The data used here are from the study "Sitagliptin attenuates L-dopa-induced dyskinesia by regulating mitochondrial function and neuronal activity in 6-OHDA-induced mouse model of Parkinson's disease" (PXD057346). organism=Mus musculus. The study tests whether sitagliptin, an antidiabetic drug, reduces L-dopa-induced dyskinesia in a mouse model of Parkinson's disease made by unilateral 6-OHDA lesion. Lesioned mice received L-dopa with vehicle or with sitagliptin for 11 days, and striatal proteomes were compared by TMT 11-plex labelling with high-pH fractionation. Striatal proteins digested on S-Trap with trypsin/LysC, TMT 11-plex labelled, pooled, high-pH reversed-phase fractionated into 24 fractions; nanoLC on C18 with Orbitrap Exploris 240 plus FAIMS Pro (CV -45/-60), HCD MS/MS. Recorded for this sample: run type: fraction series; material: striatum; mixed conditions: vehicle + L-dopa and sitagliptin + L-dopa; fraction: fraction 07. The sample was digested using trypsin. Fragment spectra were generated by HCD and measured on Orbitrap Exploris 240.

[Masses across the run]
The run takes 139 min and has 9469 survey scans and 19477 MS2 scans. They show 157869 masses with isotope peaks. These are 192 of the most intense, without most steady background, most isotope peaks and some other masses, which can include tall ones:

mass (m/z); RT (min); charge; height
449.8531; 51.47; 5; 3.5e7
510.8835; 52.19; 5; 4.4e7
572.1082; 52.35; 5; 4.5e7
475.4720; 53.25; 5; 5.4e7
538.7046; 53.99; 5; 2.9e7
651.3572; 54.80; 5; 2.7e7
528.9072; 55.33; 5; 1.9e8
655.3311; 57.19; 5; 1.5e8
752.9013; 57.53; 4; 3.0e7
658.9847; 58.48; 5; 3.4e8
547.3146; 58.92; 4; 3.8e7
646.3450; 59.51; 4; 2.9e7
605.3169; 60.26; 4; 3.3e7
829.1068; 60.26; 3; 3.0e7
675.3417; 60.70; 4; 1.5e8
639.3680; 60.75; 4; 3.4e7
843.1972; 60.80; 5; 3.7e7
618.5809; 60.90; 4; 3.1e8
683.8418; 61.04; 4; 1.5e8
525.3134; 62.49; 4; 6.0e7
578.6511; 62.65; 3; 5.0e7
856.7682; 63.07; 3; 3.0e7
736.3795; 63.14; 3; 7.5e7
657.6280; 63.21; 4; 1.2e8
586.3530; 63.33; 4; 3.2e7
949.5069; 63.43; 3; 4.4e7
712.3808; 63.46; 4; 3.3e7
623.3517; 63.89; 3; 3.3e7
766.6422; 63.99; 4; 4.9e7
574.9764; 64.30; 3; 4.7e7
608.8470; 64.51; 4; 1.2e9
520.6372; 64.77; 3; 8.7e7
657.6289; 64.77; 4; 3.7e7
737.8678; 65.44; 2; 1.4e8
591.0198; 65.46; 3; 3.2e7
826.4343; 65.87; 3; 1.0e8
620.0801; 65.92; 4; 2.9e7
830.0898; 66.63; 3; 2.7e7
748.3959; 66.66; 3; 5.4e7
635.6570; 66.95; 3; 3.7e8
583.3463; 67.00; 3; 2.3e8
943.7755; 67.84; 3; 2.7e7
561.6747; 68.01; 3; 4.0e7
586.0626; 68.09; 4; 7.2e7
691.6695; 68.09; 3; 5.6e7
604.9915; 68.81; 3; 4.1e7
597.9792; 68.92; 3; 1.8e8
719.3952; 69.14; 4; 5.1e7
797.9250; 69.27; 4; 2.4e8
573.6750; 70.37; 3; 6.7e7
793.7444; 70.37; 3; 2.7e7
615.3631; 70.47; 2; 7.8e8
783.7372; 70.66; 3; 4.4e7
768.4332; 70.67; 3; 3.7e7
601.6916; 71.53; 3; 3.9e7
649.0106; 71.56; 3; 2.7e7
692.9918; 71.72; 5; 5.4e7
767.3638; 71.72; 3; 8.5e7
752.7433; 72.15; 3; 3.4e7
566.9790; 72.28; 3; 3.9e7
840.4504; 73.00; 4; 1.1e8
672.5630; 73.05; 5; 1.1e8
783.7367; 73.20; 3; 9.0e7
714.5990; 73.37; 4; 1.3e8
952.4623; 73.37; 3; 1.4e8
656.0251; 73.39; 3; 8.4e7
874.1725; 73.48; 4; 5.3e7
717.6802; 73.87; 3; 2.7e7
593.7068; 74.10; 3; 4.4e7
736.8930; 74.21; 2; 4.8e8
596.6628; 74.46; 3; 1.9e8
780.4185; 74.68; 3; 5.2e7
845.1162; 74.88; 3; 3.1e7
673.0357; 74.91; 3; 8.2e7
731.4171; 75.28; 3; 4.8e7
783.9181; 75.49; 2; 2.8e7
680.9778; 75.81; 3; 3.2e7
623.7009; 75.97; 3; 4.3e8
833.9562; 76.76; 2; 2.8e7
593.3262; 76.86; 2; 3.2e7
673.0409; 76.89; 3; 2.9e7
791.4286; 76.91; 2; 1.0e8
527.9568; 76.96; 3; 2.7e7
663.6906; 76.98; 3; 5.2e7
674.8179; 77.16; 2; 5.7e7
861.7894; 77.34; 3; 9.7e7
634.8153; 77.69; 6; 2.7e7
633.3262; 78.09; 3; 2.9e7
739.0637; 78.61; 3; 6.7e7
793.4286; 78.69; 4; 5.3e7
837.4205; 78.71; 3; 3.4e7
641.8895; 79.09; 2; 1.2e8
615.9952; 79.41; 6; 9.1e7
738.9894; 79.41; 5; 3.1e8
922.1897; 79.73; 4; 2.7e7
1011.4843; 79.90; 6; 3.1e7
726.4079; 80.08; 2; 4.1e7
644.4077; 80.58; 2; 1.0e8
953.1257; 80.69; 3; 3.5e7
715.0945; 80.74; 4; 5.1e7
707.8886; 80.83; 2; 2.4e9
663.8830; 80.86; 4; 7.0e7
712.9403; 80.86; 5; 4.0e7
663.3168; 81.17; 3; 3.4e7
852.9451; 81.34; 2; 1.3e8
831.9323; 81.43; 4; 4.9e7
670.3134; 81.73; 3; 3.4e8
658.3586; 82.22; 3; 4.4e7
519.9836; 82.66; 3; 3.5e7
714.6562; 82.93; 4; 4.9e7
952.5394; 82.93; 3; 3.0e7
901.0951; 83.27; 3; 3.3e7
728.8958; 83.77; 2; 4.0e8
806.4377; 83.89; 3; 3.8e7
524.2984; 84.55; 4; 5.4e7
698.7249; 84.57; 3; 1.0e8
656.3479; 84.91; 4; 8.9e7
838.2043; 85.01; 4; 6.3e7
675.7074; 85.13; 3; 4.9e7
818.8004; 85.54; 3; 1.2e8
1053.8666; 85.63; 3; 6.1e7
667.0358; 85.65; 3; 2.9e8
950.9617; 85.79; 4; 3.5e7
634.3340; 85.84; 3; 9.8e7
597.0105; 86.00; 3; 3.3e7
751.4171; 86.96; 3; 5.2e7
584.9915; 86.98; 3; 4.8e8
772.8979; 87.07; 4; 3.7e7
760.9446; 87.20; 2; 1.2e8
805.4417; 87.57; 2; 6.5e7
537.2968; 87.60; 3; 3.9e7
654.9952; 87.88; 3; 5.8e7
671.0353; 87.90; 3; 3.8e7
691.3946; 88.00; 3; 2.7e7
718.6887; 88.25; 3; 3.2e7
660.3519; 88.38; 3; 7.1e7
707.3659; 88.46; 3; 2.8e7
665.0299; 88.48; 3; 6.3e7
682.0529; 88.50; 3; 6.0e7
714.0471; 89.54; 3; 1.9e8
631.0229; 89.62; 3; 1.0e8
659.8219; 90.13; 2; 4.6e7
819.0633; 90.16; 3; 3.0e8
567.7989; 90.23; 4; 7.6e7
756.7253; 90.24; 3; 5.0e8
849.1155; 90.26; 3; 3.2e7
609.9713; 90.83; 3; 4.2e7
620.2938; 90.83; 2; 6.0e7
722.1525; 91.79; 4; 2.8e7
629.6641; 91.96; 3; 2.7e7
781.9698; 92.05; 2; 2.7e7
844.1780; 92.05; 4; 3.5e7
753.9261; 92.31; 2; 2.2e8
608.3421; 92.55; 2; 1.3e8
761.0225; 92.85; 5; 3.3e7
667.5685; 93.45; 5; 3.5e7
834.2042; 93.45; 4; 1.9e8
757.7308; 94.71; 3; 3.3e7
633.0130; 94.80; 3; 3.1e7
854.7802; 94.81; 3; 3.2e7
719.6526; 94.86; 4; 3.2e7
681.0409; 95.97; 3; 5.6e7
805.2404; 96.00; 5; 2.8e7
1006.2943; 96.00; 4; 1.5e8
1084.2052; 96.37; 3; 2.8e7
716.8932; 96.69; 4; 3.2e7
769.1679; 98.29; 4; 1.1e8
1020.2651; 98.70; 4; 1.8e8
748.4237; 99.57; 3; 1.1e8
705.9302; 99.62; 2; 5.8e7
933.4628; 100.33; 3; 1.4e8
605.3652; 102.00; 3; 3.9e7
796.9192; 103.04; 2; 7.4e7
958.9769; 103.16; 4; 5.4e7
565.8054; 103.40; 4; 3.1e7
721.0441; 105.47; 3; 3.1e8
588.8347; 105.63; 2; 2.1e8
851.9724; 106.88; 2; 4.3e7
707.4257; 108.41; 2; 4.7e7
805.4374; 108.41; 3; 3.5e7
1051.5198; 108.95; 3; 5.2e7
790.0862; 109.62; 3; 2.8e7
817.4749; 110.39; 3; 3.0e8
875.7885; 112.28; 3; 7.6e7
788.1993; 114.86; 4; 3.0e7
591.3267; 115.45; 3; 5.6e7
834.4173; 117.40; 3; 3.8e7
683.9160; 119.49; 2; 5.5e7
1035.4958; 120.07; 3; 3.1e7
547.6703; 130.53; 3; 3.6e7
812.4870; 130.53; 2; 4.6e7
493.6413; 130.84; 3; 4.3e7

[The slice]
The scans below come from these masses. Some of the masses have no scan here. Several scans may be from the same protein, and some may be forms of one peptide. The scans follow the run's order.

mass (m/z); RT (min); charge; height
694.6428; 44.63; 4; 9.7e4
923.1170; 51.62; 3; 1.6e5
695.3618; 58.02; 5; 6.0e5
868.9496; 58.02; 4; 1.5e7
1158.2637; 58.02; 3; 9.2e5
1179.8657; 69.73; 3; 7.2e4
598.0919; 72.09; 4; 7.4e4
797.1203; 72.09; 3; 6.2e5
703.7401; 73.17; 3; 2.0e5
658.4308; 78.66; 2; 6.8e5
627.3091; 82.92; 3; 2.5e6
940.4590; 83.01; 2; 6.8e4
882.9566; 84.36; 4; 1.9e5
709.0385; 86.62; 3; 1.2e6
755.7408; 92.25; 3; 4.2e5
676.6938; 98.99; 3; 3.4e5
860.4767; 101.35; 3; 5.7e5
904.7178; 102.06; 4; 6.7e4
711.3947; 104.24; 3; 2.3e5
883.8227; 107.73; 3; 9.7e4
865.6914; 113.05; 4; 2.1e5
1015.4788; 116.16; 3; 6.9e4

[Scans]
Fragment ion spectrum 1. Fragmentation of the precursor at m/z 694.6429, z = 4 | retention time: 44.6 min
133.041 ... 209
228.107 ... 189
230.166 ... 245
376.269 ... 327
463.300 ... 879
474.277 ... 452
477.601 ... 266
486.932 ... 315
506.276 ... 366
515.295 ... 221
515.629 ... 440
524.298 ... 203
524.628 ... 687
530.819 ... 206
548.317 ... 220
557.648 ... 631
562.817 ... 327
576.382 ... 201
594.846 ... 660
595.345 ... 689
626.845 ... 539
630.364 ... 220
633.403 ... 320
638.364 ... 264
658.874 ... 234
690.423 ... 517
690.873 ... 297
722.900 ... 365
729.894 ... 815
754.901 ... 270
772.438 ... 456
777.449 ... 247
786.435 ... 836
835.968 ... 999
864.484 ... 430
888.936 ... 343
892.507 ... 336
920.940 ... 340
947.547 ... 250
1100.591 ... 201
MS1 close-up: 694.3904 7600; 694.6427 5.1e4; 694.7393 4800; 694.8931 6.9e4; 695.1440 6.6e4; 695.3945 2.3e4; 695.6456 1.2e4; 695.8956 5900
ID: [+229.1629]-DK[+229.1629]GTGREQQIVIQSSGGLSK[+229.1629] (confidence 99%)
Annotated peaks: 230.166 whole tag | 376.269 y1 | 463.300 y2 | 486.932 b9+++ | 524.628 b10+++ | 557.648 b11+++ | 576.382 y3 | 595.345 b12+++ | 633.403 y4 | 690.423 y5 | 729.894 b9++ | 777.449 y6 | 786.435 b10++ | 835.968 b11++ | 864.484 y7 | 892.507 b12++ | 1100.591 b17++

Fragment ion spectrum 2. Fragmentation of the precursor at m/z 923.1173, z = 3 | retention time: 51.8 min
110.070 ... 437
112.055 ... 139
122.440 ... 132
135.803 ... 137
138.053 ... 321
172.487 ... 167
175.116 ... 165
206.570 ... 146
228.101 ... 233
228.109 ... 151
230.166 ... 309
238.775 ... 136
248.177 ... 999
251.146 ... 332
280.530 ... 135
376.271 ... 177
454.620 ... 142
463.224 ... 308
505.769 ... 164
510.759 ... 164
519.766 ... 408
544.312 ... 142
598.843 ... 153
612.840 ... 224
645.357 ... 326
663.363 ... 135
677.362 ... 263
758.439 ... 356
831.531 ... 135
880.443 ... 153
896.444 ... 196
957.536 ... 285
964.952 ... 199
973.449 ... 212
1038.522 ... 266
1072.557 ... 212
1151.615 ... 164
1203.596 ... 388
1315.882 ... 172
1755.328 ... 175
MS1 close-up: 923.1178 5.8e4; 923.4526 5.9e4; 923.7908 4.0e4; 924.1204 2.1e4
ID: [+229.1629]-ERVM[+15.9949]VATQQEM[+15.9949]MDAQLTLQQR (confidence 80%); alternatively [+229.1629]-ERVM[+15.9949]VATQQEMM[+15.9949]DAQLTLQQR (confidence 5%); alternatively something else (confidence 15%)
Too few site-determining ions to place the modification firmly.
Annotated peaks (best match): 175.116 y1 | 230.166 whole tag | 544.312 y4 | 645.357 y5 | 758.439 y6 | 957.536 y8 | 1072.557 y9 | 1203.596 y10

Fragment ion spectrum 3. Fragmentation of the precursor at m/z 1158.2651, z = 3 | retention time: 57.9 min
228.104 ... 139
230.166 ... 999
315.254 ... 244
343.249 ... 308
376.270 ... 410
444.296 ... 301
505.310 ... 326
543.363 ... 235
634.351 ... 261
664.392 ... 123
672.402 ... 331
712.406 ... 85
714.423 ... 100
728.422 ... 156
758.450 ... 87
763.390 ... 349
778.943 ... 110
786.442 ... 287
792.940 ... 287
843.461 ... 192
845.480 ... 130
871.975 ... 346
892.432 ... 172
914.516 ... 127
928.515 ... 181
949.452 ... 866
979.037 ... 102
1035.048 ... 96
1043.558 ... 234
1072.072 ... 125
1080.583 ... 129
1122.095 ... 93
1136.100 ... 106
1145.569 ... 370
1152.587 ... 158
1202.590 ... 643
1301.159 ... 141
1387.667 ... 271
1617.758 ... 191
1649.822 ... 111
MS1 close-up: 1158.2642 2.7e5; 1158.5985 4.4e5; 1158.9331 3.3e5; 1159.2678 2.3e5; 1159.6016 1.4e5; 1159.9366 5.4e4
ID: [+229.1629]-LTVENSPK[+229.1629]QETGITEGQGPVGEEEEK[+229.1629] (confidence 99%)
Annotated peaks: 230.166 whole tag | 315.254 a1 | 343.249 b1 | 376.270 y1 | 444.296 b2 | 505.310 y2 | 543.363 b3 | 634.351 y3 | 664.392 b8++ | 672.402 b4 | 712.406 internal-PK[+229.1629]QE | 728.422 b9++ | 758.450 a5 | 763.390 y4 | 786.442 b5 | 792.940 b10++ | 843.461 b11++ | 871.975 b12++ | 892.432 y5 | 928.515 b13++ | 949.452 y6 | 979.037 b14++ | 1035.048 b15-NH3++ | 1043.558 b15++ | 1072.072 b16++ | 1136.100 b17++ | 1145.569 y8 | 1152.587 parent-NH3+++ | 1202.590 y9 | 1387.667 y11 | 1617.758 y13

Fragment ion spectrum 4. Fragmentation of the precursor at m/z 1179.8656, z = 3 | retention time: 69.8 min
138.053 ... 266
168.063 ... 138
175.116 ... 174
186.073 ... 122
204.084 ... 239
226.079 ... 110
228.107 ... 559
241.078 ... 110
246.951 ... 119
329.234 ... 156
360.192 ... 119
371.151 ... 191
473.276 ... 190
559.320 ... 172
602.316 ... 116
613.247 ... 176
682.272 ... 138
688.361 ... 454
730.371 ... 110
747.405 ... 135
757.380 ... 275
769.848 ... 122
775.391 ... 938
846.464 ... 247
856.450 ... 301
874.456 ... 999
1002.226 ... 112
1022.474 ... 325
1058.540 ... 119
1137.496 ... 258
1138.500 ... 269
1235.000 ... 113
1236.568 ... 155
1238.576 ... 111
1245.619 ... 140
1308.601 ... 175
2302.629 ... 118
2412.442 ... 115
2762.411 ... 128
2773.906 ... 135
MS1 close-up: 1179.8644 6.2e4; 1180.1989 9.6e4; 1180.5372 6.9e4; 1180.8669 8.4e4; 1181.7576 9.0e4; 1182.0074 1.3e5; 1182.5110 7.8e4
ID: [+229.1629]-VTEESVPSGENQSVAGGDEEAVDEYQELNAR (confidence 90%)
Annotated peaks: 175.116 y1 | 329.234 b1 | 360.192 y3 | 371.151 internal-PSGE | 473.276 y4 | 559.320 b3 | 602.316 y5 | 613.247 internal-PSGENQ | 688.361 b4 | 730.371 y6 | 757.380 b5-H2O | 775.391 b5 | 846.464 a6 | 856.450 b6-H2O | 874.456 b6 | 1022.474 y8 | 1058.540 b8 | 1137.496 y9 | 1138.500 y9 13C | 1236.568 y10

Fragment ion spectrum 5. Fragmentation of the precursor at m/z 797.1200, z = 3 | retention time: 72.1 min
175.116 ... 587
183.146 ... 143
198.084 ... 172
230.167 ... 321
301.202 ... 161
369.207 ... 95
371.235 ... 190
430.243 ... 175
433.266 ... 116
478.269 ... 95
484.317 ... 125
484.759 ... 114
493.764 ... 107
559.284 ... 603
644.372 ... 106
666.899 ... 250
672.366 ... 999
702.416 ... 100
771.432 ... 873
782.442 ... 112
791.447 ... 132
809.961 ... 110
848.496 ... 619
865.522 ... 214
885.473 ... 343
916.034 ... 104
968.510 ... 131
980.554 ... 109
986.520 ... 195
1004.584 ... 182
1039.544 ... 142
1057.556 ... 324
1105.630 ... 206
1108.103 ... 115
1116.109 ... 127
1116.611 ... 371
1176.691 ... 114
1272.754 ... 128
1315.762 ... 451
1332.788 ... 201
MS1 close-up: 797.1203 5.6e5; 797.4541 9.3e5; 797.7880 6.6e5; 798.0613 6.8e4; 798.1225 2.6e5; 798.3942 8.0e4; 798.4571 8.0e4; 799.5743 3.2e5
ID: [+229.1629]-AEELVNTAPLTGVPQRIPVR (confidence 99%)
Annotated peaks: 175.116 y1 | 230.167 whole tag | 301.202 b1 | 369.207 internal-PLTG | 371.235 y3 | 430.243 b2 | 433.266 y7++ | 484.317 y4 | 559.284 b3 | 644.372 a4 | 666.899 y12++ | 672.366 b4 | 702.416 y13++ | 771.432 b5 | 791.447 parent-NH3+++ | 809.961 y15++ | 848.496 y7-NH3 | 865.522 y7 | 885.473 b6 | 916.034 y17++ | 968.510 b7-H2O | 980.554 y18++ | 986.520 b7 | 1004.584 y9-NH3 | 1039.544 b8-H2O | 1057.556 b8 | 1105.630 y10-NH3 | 1315.762 y12-NH3 | 1332.788 y12

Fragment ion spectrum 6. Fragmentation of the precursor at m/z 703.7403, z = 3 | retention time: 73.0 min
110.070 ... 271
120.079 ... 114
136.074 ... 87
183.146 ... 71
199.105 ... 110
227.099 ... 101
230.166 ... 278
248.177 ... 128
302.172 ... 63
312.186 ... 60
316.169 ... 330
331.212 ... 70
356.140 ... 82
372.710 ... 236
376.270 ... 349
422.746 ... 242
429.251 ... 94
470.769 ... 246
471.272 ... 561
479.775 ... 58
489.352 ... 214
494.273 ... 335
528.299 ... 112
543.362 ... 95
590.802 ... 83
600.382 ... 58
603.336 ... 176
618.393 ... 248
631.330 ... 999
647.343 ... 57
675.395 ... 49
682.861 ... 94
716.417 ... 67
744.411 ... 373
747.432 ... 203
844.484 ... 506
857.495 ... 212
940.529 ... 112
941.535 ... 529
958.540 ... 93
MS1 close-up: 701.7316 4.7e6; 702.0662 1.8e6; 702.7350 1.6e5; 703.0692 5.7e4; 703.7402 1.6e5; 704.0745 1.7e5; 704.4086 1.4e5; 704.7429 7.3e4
ID: [+229.1629]-TYHILTPLPPEELK[+229.1629] (confidence 99%)
Annotated peaks: 110.070 immonium H | 136.074 immonium Y | 199.105 internal-TP | 227.099 internal-PE | 230.166 whole tag | 312.186 internal-LTP | 316.169 b3++ | 331.212 b1 | 356.140 internal-PEE | 372.710 b4++ | 376.270 y1 | 422.746 y5++ | 429.251 b5++ | 470.769 b6-H2O++ | 471.272 y6++ | 479.775 b6++ | 489.352 y2 | 494.273 b2 | 528.299 b7++ | 600.382 y3-H2O | 603.336 a3 | 618.393 y3 | 631.330 b3 | 716.417 a4 | 744.411 b4 | 747.432 y4 | 844.484 y5 | 857.495 b5 | 940.529 b6-H2O | 941.535 y6 | 958.540 b6

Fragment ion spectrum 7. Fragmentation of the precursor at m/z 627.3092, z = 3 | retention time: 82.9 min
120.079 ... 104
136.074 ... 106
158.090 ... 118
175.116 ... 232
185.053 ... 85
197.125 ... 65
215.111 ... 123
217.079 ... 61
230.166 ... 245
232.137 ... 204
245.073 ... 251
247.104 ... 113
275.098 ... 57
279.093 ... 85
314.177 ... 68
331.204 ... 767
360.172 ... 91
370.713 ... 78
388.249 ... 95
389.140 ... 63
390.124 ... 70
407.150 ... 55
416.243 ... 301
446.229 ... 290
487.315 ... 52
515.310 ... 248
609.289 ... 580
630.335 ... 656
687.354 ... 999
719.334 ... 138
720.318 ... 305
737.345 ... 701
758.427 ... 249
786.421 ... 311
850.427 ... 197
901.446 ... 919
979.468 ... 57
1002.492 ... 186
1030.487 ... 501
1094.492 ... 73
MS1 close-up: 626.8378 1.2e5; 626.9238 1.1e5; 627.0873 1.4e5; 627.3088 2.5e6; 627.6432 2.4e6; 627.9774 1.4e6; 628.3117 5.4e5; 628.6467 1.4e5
ID: [+229.1629]-WVDGVDEIQYDVGR (confidence 99%)
Annotated peaks: 136.074 immonium Y | 158.090 y1-NH3 | 175.116 y1 | 215.111 y2-NH3 | 217.079 internal-DE-CO | 230.166 whole tag | 232.137 y2 | 245.073 internal-DE | 279.093 internal-YD | 314.177 y3-NH3 | 331.204 y3 | 360.172 y6-H2O++ | 388.249 a1 | 407.150 internal-QYD | 416.243 b1 | 446.229 y4 | 487.315 a2 | 515.310 b2 | 609.289 y5 | 630.335 b3 | 687.354 b4 | 719.334 y6-H2O | 720.318 y6-NH3 | 737.345 y6 | 758.427 a5 | 786.421 b5 | 850.427 y7 | 901.446 b6 | 979.468 y8 | 1002.492 a7 | 1030.487 b7 | 1094.492 y9

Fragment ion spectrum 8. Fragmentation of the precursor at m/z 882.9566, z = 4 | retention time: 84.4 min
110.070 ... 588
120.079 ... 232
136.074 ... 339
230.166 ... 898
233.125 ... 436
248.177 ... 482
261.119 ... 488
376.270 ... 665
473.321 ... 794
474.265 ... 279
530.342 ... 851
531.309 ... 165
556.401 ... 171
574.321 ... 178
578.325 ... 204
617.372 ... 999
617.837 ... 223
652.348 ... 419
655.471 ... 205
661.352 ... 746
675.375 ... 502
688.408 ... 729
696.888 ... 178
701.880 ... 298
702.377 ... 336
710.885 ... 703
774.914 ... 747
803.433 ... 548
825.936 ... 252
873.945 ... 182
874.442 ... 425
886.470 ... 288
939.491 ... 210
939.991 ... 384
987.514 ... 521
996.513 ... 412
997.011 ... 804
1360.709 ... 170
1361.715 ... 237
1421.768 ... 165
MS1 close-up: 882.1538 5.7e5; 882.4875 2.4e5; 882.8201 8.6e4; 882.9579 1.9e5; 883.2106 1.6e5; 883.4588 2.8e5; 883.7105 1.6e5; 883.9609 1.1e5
ID: [+229.1629]-AK[+229.1629]C[+57.0215]ELSSSVQTDINLPYLTM[+15.9949]DASGPK[+229.1629] (confidence 99%)
Annotated peaks: 136.074 immonium Y | 230.166 whole tag | 233.125 internal-PY-CO | 261.119 internal-PY | 376.270 y1 | 473.321 y2 | 474.265 b4++ | 530.342 y3 | 574.321 b6++ | 617.372 y4 | 617.837 b7++ | 652.348 b8-H2O++ | 661.352 b8++ | 688.408 y5 | 701.880 b9-H2O++ | 702.377 b9-NH3++ | 710.885 b9++ | 774.914 b10++ | 803.433 y6 | 873.945 b12-H2O++ | 874.442 b12-NH3++ | 886.470 y7-CH4SO | 939.491 b13++ | 939.991 b13++ 13C | 987.514 b14-H2O++ | 996.513 b14++ | 997.011 b14++ 13C | 1360.709 y11-CH4SO | 1361.715 y11-CH4SO 13C

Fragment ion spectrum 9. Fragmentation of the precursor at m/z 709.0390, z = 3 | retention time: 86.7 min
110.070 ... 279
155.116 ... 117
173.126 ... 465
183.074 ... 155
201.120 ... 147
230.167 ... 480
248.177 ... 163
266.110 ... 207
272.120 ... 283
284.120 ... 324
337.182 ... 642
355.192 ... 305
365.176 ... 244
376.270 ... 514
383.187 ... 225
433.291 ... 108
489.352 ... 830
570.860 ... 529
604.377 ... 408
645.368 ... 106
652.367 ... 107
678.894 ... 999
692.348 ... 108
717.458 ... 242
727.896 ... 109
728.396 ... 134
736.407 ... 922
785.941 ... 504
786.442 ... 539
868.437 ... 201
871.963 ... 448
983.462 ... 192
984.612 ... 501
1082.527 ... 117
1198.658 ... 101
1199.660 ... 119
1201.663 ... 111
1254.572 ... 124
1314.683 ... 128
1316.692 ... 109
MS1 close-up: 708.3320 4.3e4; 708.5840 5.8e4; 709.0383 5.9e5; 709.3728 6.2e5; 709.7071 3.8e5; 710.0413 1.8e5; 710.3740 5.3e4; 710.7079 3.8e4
ID: no peptide assigned

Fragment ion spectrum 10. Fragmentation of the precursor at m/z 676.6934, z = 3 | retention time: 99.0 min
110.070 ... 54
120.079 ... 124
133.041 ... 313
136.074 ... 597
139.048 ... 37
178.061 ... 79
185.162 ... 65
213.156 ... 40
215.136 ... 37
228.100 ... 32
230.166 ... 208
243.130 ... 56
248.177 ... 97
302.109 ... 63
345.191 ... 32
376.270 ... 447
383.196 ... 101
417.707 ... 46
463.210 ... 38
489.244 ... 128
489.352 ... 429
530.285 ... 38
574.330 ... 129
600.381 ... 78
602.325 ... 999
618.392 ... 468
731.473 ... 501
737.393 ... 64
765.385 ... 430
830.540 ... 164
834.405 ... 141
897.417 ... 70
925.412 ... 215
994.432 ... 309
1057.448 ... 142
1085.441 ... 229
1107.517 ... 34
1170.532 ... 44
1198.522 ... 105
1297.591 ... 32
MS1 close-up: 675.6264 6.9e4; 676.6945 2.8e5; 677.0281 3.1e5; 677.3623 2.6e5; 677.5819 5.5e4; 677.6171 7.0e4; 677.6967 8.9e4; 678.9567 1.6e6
ID: [+229.1629]-DSGLYC[+57.0215]C[+57.0215]LVIELK[+229.1629] (confidence 99%)
Annotated peaks: 133.041 immonium C(cam) | 136.074 immonium Y | 185.162 internal-LV-CO | 213.156 internal-LV | 215.136 internal-IE-CO | 230.166 whole tag | 243.130 internal-IE | 345.191 b1 | 376.270 y1 | 489.244 b3 | 489.352 y2 | 574.330 a4 | 600.381 y3-H2O | 602.325 b4 | 618.392 y3 | 731.473 y4 | 737.393 a5 | 765.385 b5 | 830.540 y5 | 897.417 a6 | 925.412 b6 | 1057.448 a7 | 1085.441 b7 | 1170.532 a8 | 1198.522 b8 | 1297.591 b9

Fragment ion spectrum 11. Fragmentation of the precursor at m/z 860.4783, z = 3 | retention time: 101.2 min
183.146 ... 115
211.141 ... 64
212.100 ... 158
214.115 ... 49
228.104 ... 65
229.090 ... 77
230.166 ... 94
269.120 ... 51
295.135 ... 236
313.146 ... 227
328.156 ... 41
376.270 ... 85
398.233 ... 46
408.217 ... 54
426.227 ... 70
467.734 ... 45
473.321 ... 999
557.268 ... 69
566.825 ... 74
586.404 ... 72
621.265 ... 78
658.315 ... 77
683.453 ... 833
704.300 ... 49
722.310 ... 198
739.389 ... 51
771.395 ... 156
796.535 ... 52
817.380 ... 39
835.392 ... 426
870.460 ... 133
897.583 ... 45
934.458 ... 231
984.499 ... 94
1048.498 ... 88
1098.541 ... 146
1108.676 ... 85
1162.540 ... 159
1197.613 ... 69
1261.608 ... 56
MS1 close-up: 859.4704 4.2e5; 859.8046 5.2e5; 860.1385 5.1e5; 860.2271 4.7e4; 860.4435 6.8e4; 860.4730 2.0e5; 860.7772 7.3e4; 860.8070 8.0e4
ID: [+229.1629]-M[+15.9949]EDTLVNNVPLPNTLPLPK[+229.1629] (confidence 99%)
Annotated peaks: 183.146 internal-PL-CO | 211.141 internal-PL | 212.100 internal-PN | 214.115 internal-VN | 229.090 internal-NN | 230.166 whole tag | 295.135 internal-PNT-H2O | 313.146 internal-PNT | 328.156 internal-VNN | 376.270 y1 | 426.227 internal-LPNT | 473.321 y2 | 557.268 b3-CH4SO | 586.404 y3 | 621.265 b3 | 658.315 b4-CH4SO | 683.453 y4 | 704.300 b4-H2O | 722.310 b4 | 771.395 b5-CH4SO | 796.535 y5 | 817.380 b5-H2O | 835.392 b5 | 870.460 b6-CH4SO | 897.583 y6 | 934.458 b6 | 984.499 b7-CH4SO | 1048.498 b7 | 1098.541 b8-CH4SO | 1108.676 y8 | 1162.540 b8 | 1197.613 b9-CH4SO | 1261.608 b9

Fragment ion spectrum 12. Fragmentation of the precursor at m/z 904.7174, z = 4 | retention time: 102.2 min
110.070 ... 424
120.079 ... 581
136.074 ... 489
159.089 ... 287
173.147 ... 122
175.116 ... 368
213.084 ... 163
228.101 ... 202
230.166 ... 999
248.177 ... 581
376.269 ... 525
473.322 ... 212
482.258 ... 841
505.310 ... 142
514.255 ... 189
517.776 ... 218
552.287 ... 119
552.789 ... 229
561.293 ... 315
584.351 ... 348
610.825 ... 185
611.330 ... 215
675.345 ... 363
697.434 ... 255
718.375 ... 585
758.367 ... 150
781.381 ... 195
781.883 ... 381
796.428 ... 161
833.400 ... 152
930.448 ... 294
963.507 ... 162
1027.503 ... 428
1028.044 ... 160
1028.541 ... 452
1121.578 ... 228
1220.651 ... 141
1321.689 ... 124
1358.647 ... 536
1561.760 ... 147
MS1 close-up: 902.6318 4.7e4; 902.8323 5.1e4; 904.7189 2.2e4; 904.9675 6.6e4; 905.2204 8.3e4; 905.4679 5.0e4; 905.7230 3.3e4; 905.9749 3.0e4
ID: [+229.1629]-RYLWDASVEPDPEK[+229.1629]IPSFPPDLGFPER (confidence 90%)
Annotated peaks: 120.079 immonium F | 136.074 immonium Y | 159.089 immonium W | 175.116 y1 | 213.084 internal-PD | 230.166 whole tag | 482.258 b5++ | 514.255 y9++ | 517.776 b6++ | 552.287 b7-H2O++ | 561.293 b7++ | 584.351 internal-PEK[+229.1629] | 610.825 b8++ | 611.330 b8++ 13C | 675.345 b9++ | 697.434 internal-PEK[+229.1629]I | 718.375 y6 | 781.381 b11++ | 796.428 internal-PDPEK[+229.1629] | 833.400 y7 | 930.448 y8 | 963.507 b5 | 1027.503 y9 | 1028.044 y16++ | 1121.578 b7 | 1220.651 b8 | 1358.647 y12 | 1561.760 b11

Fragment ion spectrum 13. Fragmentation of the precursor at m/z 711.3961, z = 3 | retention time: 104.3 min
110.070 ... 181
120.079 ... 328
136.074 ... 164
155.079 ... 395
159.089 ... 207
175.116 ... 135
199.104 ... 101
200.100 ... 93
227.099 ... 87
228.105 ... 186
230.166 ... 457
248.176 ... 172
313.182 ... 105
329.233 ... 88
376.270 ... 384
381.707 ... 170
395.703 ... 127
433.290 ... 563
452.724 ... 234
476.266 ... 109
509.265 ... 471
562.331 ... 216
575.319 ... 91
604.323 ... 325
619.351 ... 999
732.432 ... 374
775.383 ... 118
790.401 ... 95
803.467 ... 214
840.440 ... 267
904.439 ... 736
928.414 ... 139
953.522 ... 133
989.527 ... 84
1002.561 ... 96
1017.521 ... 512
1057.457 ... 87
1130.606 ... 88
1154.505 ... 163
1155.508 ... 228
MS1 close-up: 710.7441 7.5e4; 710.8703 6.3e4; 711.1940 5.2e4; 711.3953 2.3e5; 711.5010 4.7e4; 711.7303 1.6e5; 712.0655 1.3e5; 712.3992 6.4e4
ID: [+229.1629]-VM[+15.9949]QWNILAQALGEGK[+229.1629] (confidence 99%)
Annotated peaks: 159.089 immonium W | 200.100 internal-AQ | 230.166 whole tag | 313.182 internal-LAQ | 329.233 b1 | 376.270 y1 | 433.290 y2 | 476.266 b2 | 562.331 y3 | 604.323 b3 | 619.351 y4 | 732.432 y5 | 790.401 b4 | 803.467 y6 | 840.440 b5-CH4SO | 904.439 b5 | 953.522 b6-CH4SO | 989.527 a6 | 1002.561 y8 | 1017.521 b6 | 1130.606 b7

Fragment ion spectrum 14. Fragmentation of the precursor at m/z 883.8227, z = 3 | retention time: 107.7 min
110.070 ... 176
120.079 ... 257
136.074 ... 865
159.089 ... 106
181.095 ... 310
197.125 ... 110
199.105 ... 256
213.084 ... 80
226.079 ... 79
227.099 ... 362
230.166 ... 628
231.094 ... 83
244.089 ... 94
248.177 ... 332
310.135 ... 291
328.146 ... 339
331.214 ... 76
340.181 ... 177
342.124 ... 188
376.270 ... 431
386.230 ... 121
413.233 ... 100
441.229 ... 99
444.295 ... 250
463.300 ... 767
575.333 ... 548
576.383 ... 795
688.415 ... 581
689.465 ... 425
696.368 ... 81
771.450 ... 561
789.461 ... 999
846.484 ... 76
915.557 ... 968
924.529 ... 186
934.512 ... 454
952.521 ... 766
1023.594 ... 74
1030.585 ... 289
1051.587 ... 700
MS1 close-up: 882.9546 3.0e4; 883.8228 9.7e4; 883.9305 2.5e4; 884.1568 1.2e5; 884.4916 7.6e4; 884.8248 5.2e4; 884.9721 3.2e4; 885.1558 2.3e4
ID: [+229.1629]-TLMITYVPTEIQDPEIISK[+229.1629] (confidence 99%)
Annotated peaks: 136.074 immonium Y | 181.095 internal-PT-H2O | 197.125 internal-VP | 199.105 internal-PT | 213.084 internal-DP | 227.099 internal-PE | 230.166 whole tag | 231.094 internal-TE | 244.089 internal-QD | 310.135 internal-PTE-H2O | 328.146 internal-PTE | 331.214 b1 | 340.181 internal-PEI | 342.124 internal-DPE | 376.270 y1 | 441.229 internal-PTEI | 444.295 b2 | 463.300 y2 | 575.333 b3 | 576.383 y3 | 688.415 b4 | 689.465 y4 | 771.450 b5-H2O | 789.461 b5 | 915.557 y6 | 924.529 a6 | 934.512 b6-H2O | 952.521 b6 | 1023.594 a7 | 1030.585 y7 | 1051.587 b7

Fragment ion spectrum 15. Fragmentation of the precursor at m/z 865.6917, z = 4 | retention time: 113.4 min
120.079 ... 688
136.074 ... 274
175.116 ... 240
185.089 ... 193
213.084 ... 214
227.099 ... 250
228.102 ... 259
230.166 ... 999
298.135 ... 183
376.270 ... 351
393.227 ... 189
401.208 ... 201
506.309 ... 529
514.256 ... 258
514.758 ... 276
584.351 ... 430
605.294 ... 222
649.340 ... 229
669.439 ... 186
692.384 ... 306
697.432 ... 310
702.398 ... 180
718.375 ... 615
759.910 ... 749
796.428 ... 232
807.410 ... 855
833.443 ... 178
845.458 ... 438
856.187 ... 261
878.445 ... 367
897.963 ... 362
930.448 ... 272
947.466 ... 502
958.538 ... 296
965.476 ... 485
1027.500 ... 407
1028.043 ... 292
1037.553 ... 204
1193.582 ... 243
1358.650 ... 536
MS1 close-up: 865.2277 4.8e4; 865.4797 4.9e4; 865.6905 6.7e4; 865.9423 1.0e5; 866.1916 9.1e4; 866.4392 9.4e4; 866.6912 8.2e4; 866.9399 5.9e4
Relative to scan 12, the neutral mass is about 156.10 Da lighter. The peaks in common include that scan's y1, y6, y8, y9, y9++, y12 and y16++. Shifted by that mass: scan 12's b5 to 807.410 (b4 here), b7 to 965.476 (b6 here).
ID: [+229.1629]-YLWDASVEPDPEK[+229.1629]IPSFPPDLGFPER (confidence 99%)
Annotated peaks: 120.079 immonium F | 136.074 immonium Y | 175.116 y1 | 185.089 internal-PS | 213.084 internal-PD | 227.099 internal-EP | 230.166 whole tag | 393.227 b1 | 401.208 y3 | 506.309 b2 | 514.256 y9++ | 514.758 y9++ 13C | 584.351 internal-PEK[+229.1629] | 605.294 y5 | 692.384 b3 | 697.432 internal-PEK[+229.1629]I | 718.375 y6 | 796.428 internal-PDPEK[+229.1629] | 807.410 b4 | 878.445 b5 | 930.448 y8 | 947.466 b6-H2O | 965.476 b6 | 1027.500 y9 | 1028.043 y16++ | 1193.582 b8 | 1358.650 y12

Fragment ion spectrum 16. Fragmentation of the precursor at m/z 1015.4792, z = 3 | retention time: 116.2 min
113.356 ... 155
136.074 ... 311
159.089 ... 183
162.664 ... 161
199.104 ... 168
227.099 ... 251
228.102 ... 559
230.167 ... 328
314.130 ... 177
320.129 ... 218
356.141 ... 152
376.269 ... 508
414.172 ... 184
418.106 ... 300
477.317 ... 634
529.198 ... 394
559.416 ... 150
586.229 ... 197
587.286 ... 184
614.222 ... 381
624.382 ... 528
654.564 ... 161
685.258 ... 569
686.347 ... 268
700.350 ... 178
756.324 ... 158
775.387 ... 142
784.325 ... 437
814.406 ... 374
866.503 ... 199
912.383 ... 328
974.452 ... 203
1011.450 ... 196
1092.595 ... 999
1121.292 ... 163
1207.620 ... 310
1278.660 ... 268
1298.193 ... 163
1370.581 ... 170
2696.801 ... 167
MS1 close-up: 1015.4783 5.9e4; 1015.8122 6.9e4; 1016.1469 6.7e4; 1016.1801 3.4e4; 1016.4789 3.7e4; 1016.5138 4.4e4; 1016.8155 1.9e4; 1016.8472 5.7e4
ID: none found

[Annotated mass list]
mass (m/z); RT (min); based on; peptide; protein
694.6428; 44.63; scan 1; [+229.1629]-DK[+229.1629]GTGREQQIVIQSSGGLSK[+229.1629]; Hspa9
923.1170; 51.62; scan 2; [+229.1629]-ERVM[+15.9949]VATQQEM[+15.9949]MDAQLTLQQR (site uncertain); Ndufb7
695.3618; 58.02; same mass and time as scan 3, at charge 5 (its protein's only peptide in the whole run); [+229.1629]-LTVENSPK[+229.1629]QETGITEGQGPVGEEEEK[+229.1629]; Denr (rests on one peptide)
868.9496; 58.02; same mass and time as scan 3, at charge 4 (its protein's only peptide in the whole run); [+229.1629]-LTVENSPK[+229.1629]QETGITEGQGPVGEEEEK[+229.1629]; Denr (rests on one peptide)
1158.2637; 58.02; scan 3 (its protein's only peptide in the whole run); [+229.1629]-LTVENSPK[+229.1629]QETGITEGQGPVGEEEEK[+229.1629]; Denr (rests on one peptide)
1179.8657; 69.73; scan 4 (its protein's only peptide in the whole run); [+229.1629]-VTEESVPSGENQSVAGGDEEAVDEYQELNAR; a variant or close relative of Exoc1 (rests on one peptide)
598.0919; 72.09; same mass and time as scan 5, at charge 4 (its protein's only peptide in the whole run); [+229.1629]-AEELVNTAPLTGVPQRIPVR; Tmem132a (rests on one peptide)
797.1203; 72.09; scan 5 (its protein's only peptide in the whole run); [+229.1629]-AEELVNTAPLTGVPQRIPVR; Tmem132a (rests on one peptide)
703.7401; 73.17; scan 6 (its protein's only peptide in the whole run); [+229.1629]-TYHILTPLPPEELK[+229.1629]; Nol9 (rests on one peptide)
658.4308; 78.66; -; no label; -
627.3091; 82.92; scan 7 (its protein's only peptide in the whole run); [+229.1629]-WVDGVDEIQYDVGR; Stx16 (rests on one peptide)
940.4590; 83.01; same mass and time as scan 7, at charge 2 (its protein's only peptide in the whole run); [+229.1629]-WVDGVDEIQYDVGR; Stx16 (rests on one peptide)
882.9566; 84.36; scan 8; [+229.1629]-AK[+229.1629]C[+57.0215]ELSSSVQTDINLPYLTM[+15.9949]DASGPK[+229.1629]; Hspa9
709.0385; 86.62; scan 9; no label; -
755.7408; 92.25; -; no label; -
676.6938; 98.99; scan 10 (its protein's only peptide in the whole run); [+229.1629]-DSGLYC[+57.0215]C[+57.0215]LVIELK[+229.1629]; Vsir (rests on one peptide)
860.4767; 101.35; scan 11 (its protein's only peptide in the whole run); [+229.1629]-M[+15.9949]EDTLVNNVPLPNTLPLPK[+229.1629]; Prrc2c (rests on one peptide)
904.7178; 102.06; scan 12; [+229.1629]-RYLWDASVEPDPEK[+229.1629]IPSFPPDLGFPER; Ndufb7
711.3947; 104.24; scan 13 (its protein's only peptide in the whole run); [+229.1629]-VM[+15.9949]QWNILAQALGEGK[+229.1629]; Noct (rests on one peptide)
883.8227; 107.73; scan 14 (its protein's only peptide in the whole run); [+229.1629]-TLMITYVPTEIQDPEIISK[+229.1629]; Tmem63c (rests on one peptide)
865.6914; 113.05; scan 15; [+229.1629]-YLWDASVEPDPEK[+229.1629]IPSFPPDLGFPER; Ndufb7
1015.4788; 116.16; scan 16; no label; -

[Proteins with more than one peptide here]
- Scans 1 and 8: 2 peptides of Stress-70 protein, mitochondrial (Hspa9, P38647). These scans cover residues 315-340 and 536-555 of its 679 residues.
- Scans 2, 12 and 15: 3 peptides of NADH dehydrogenase [ubiquinone] 1 beta subcomplex subunit 7 (Ndufb7, Q9CR61). These scans cover residues 8-34 and 36-56 of its 137 residues.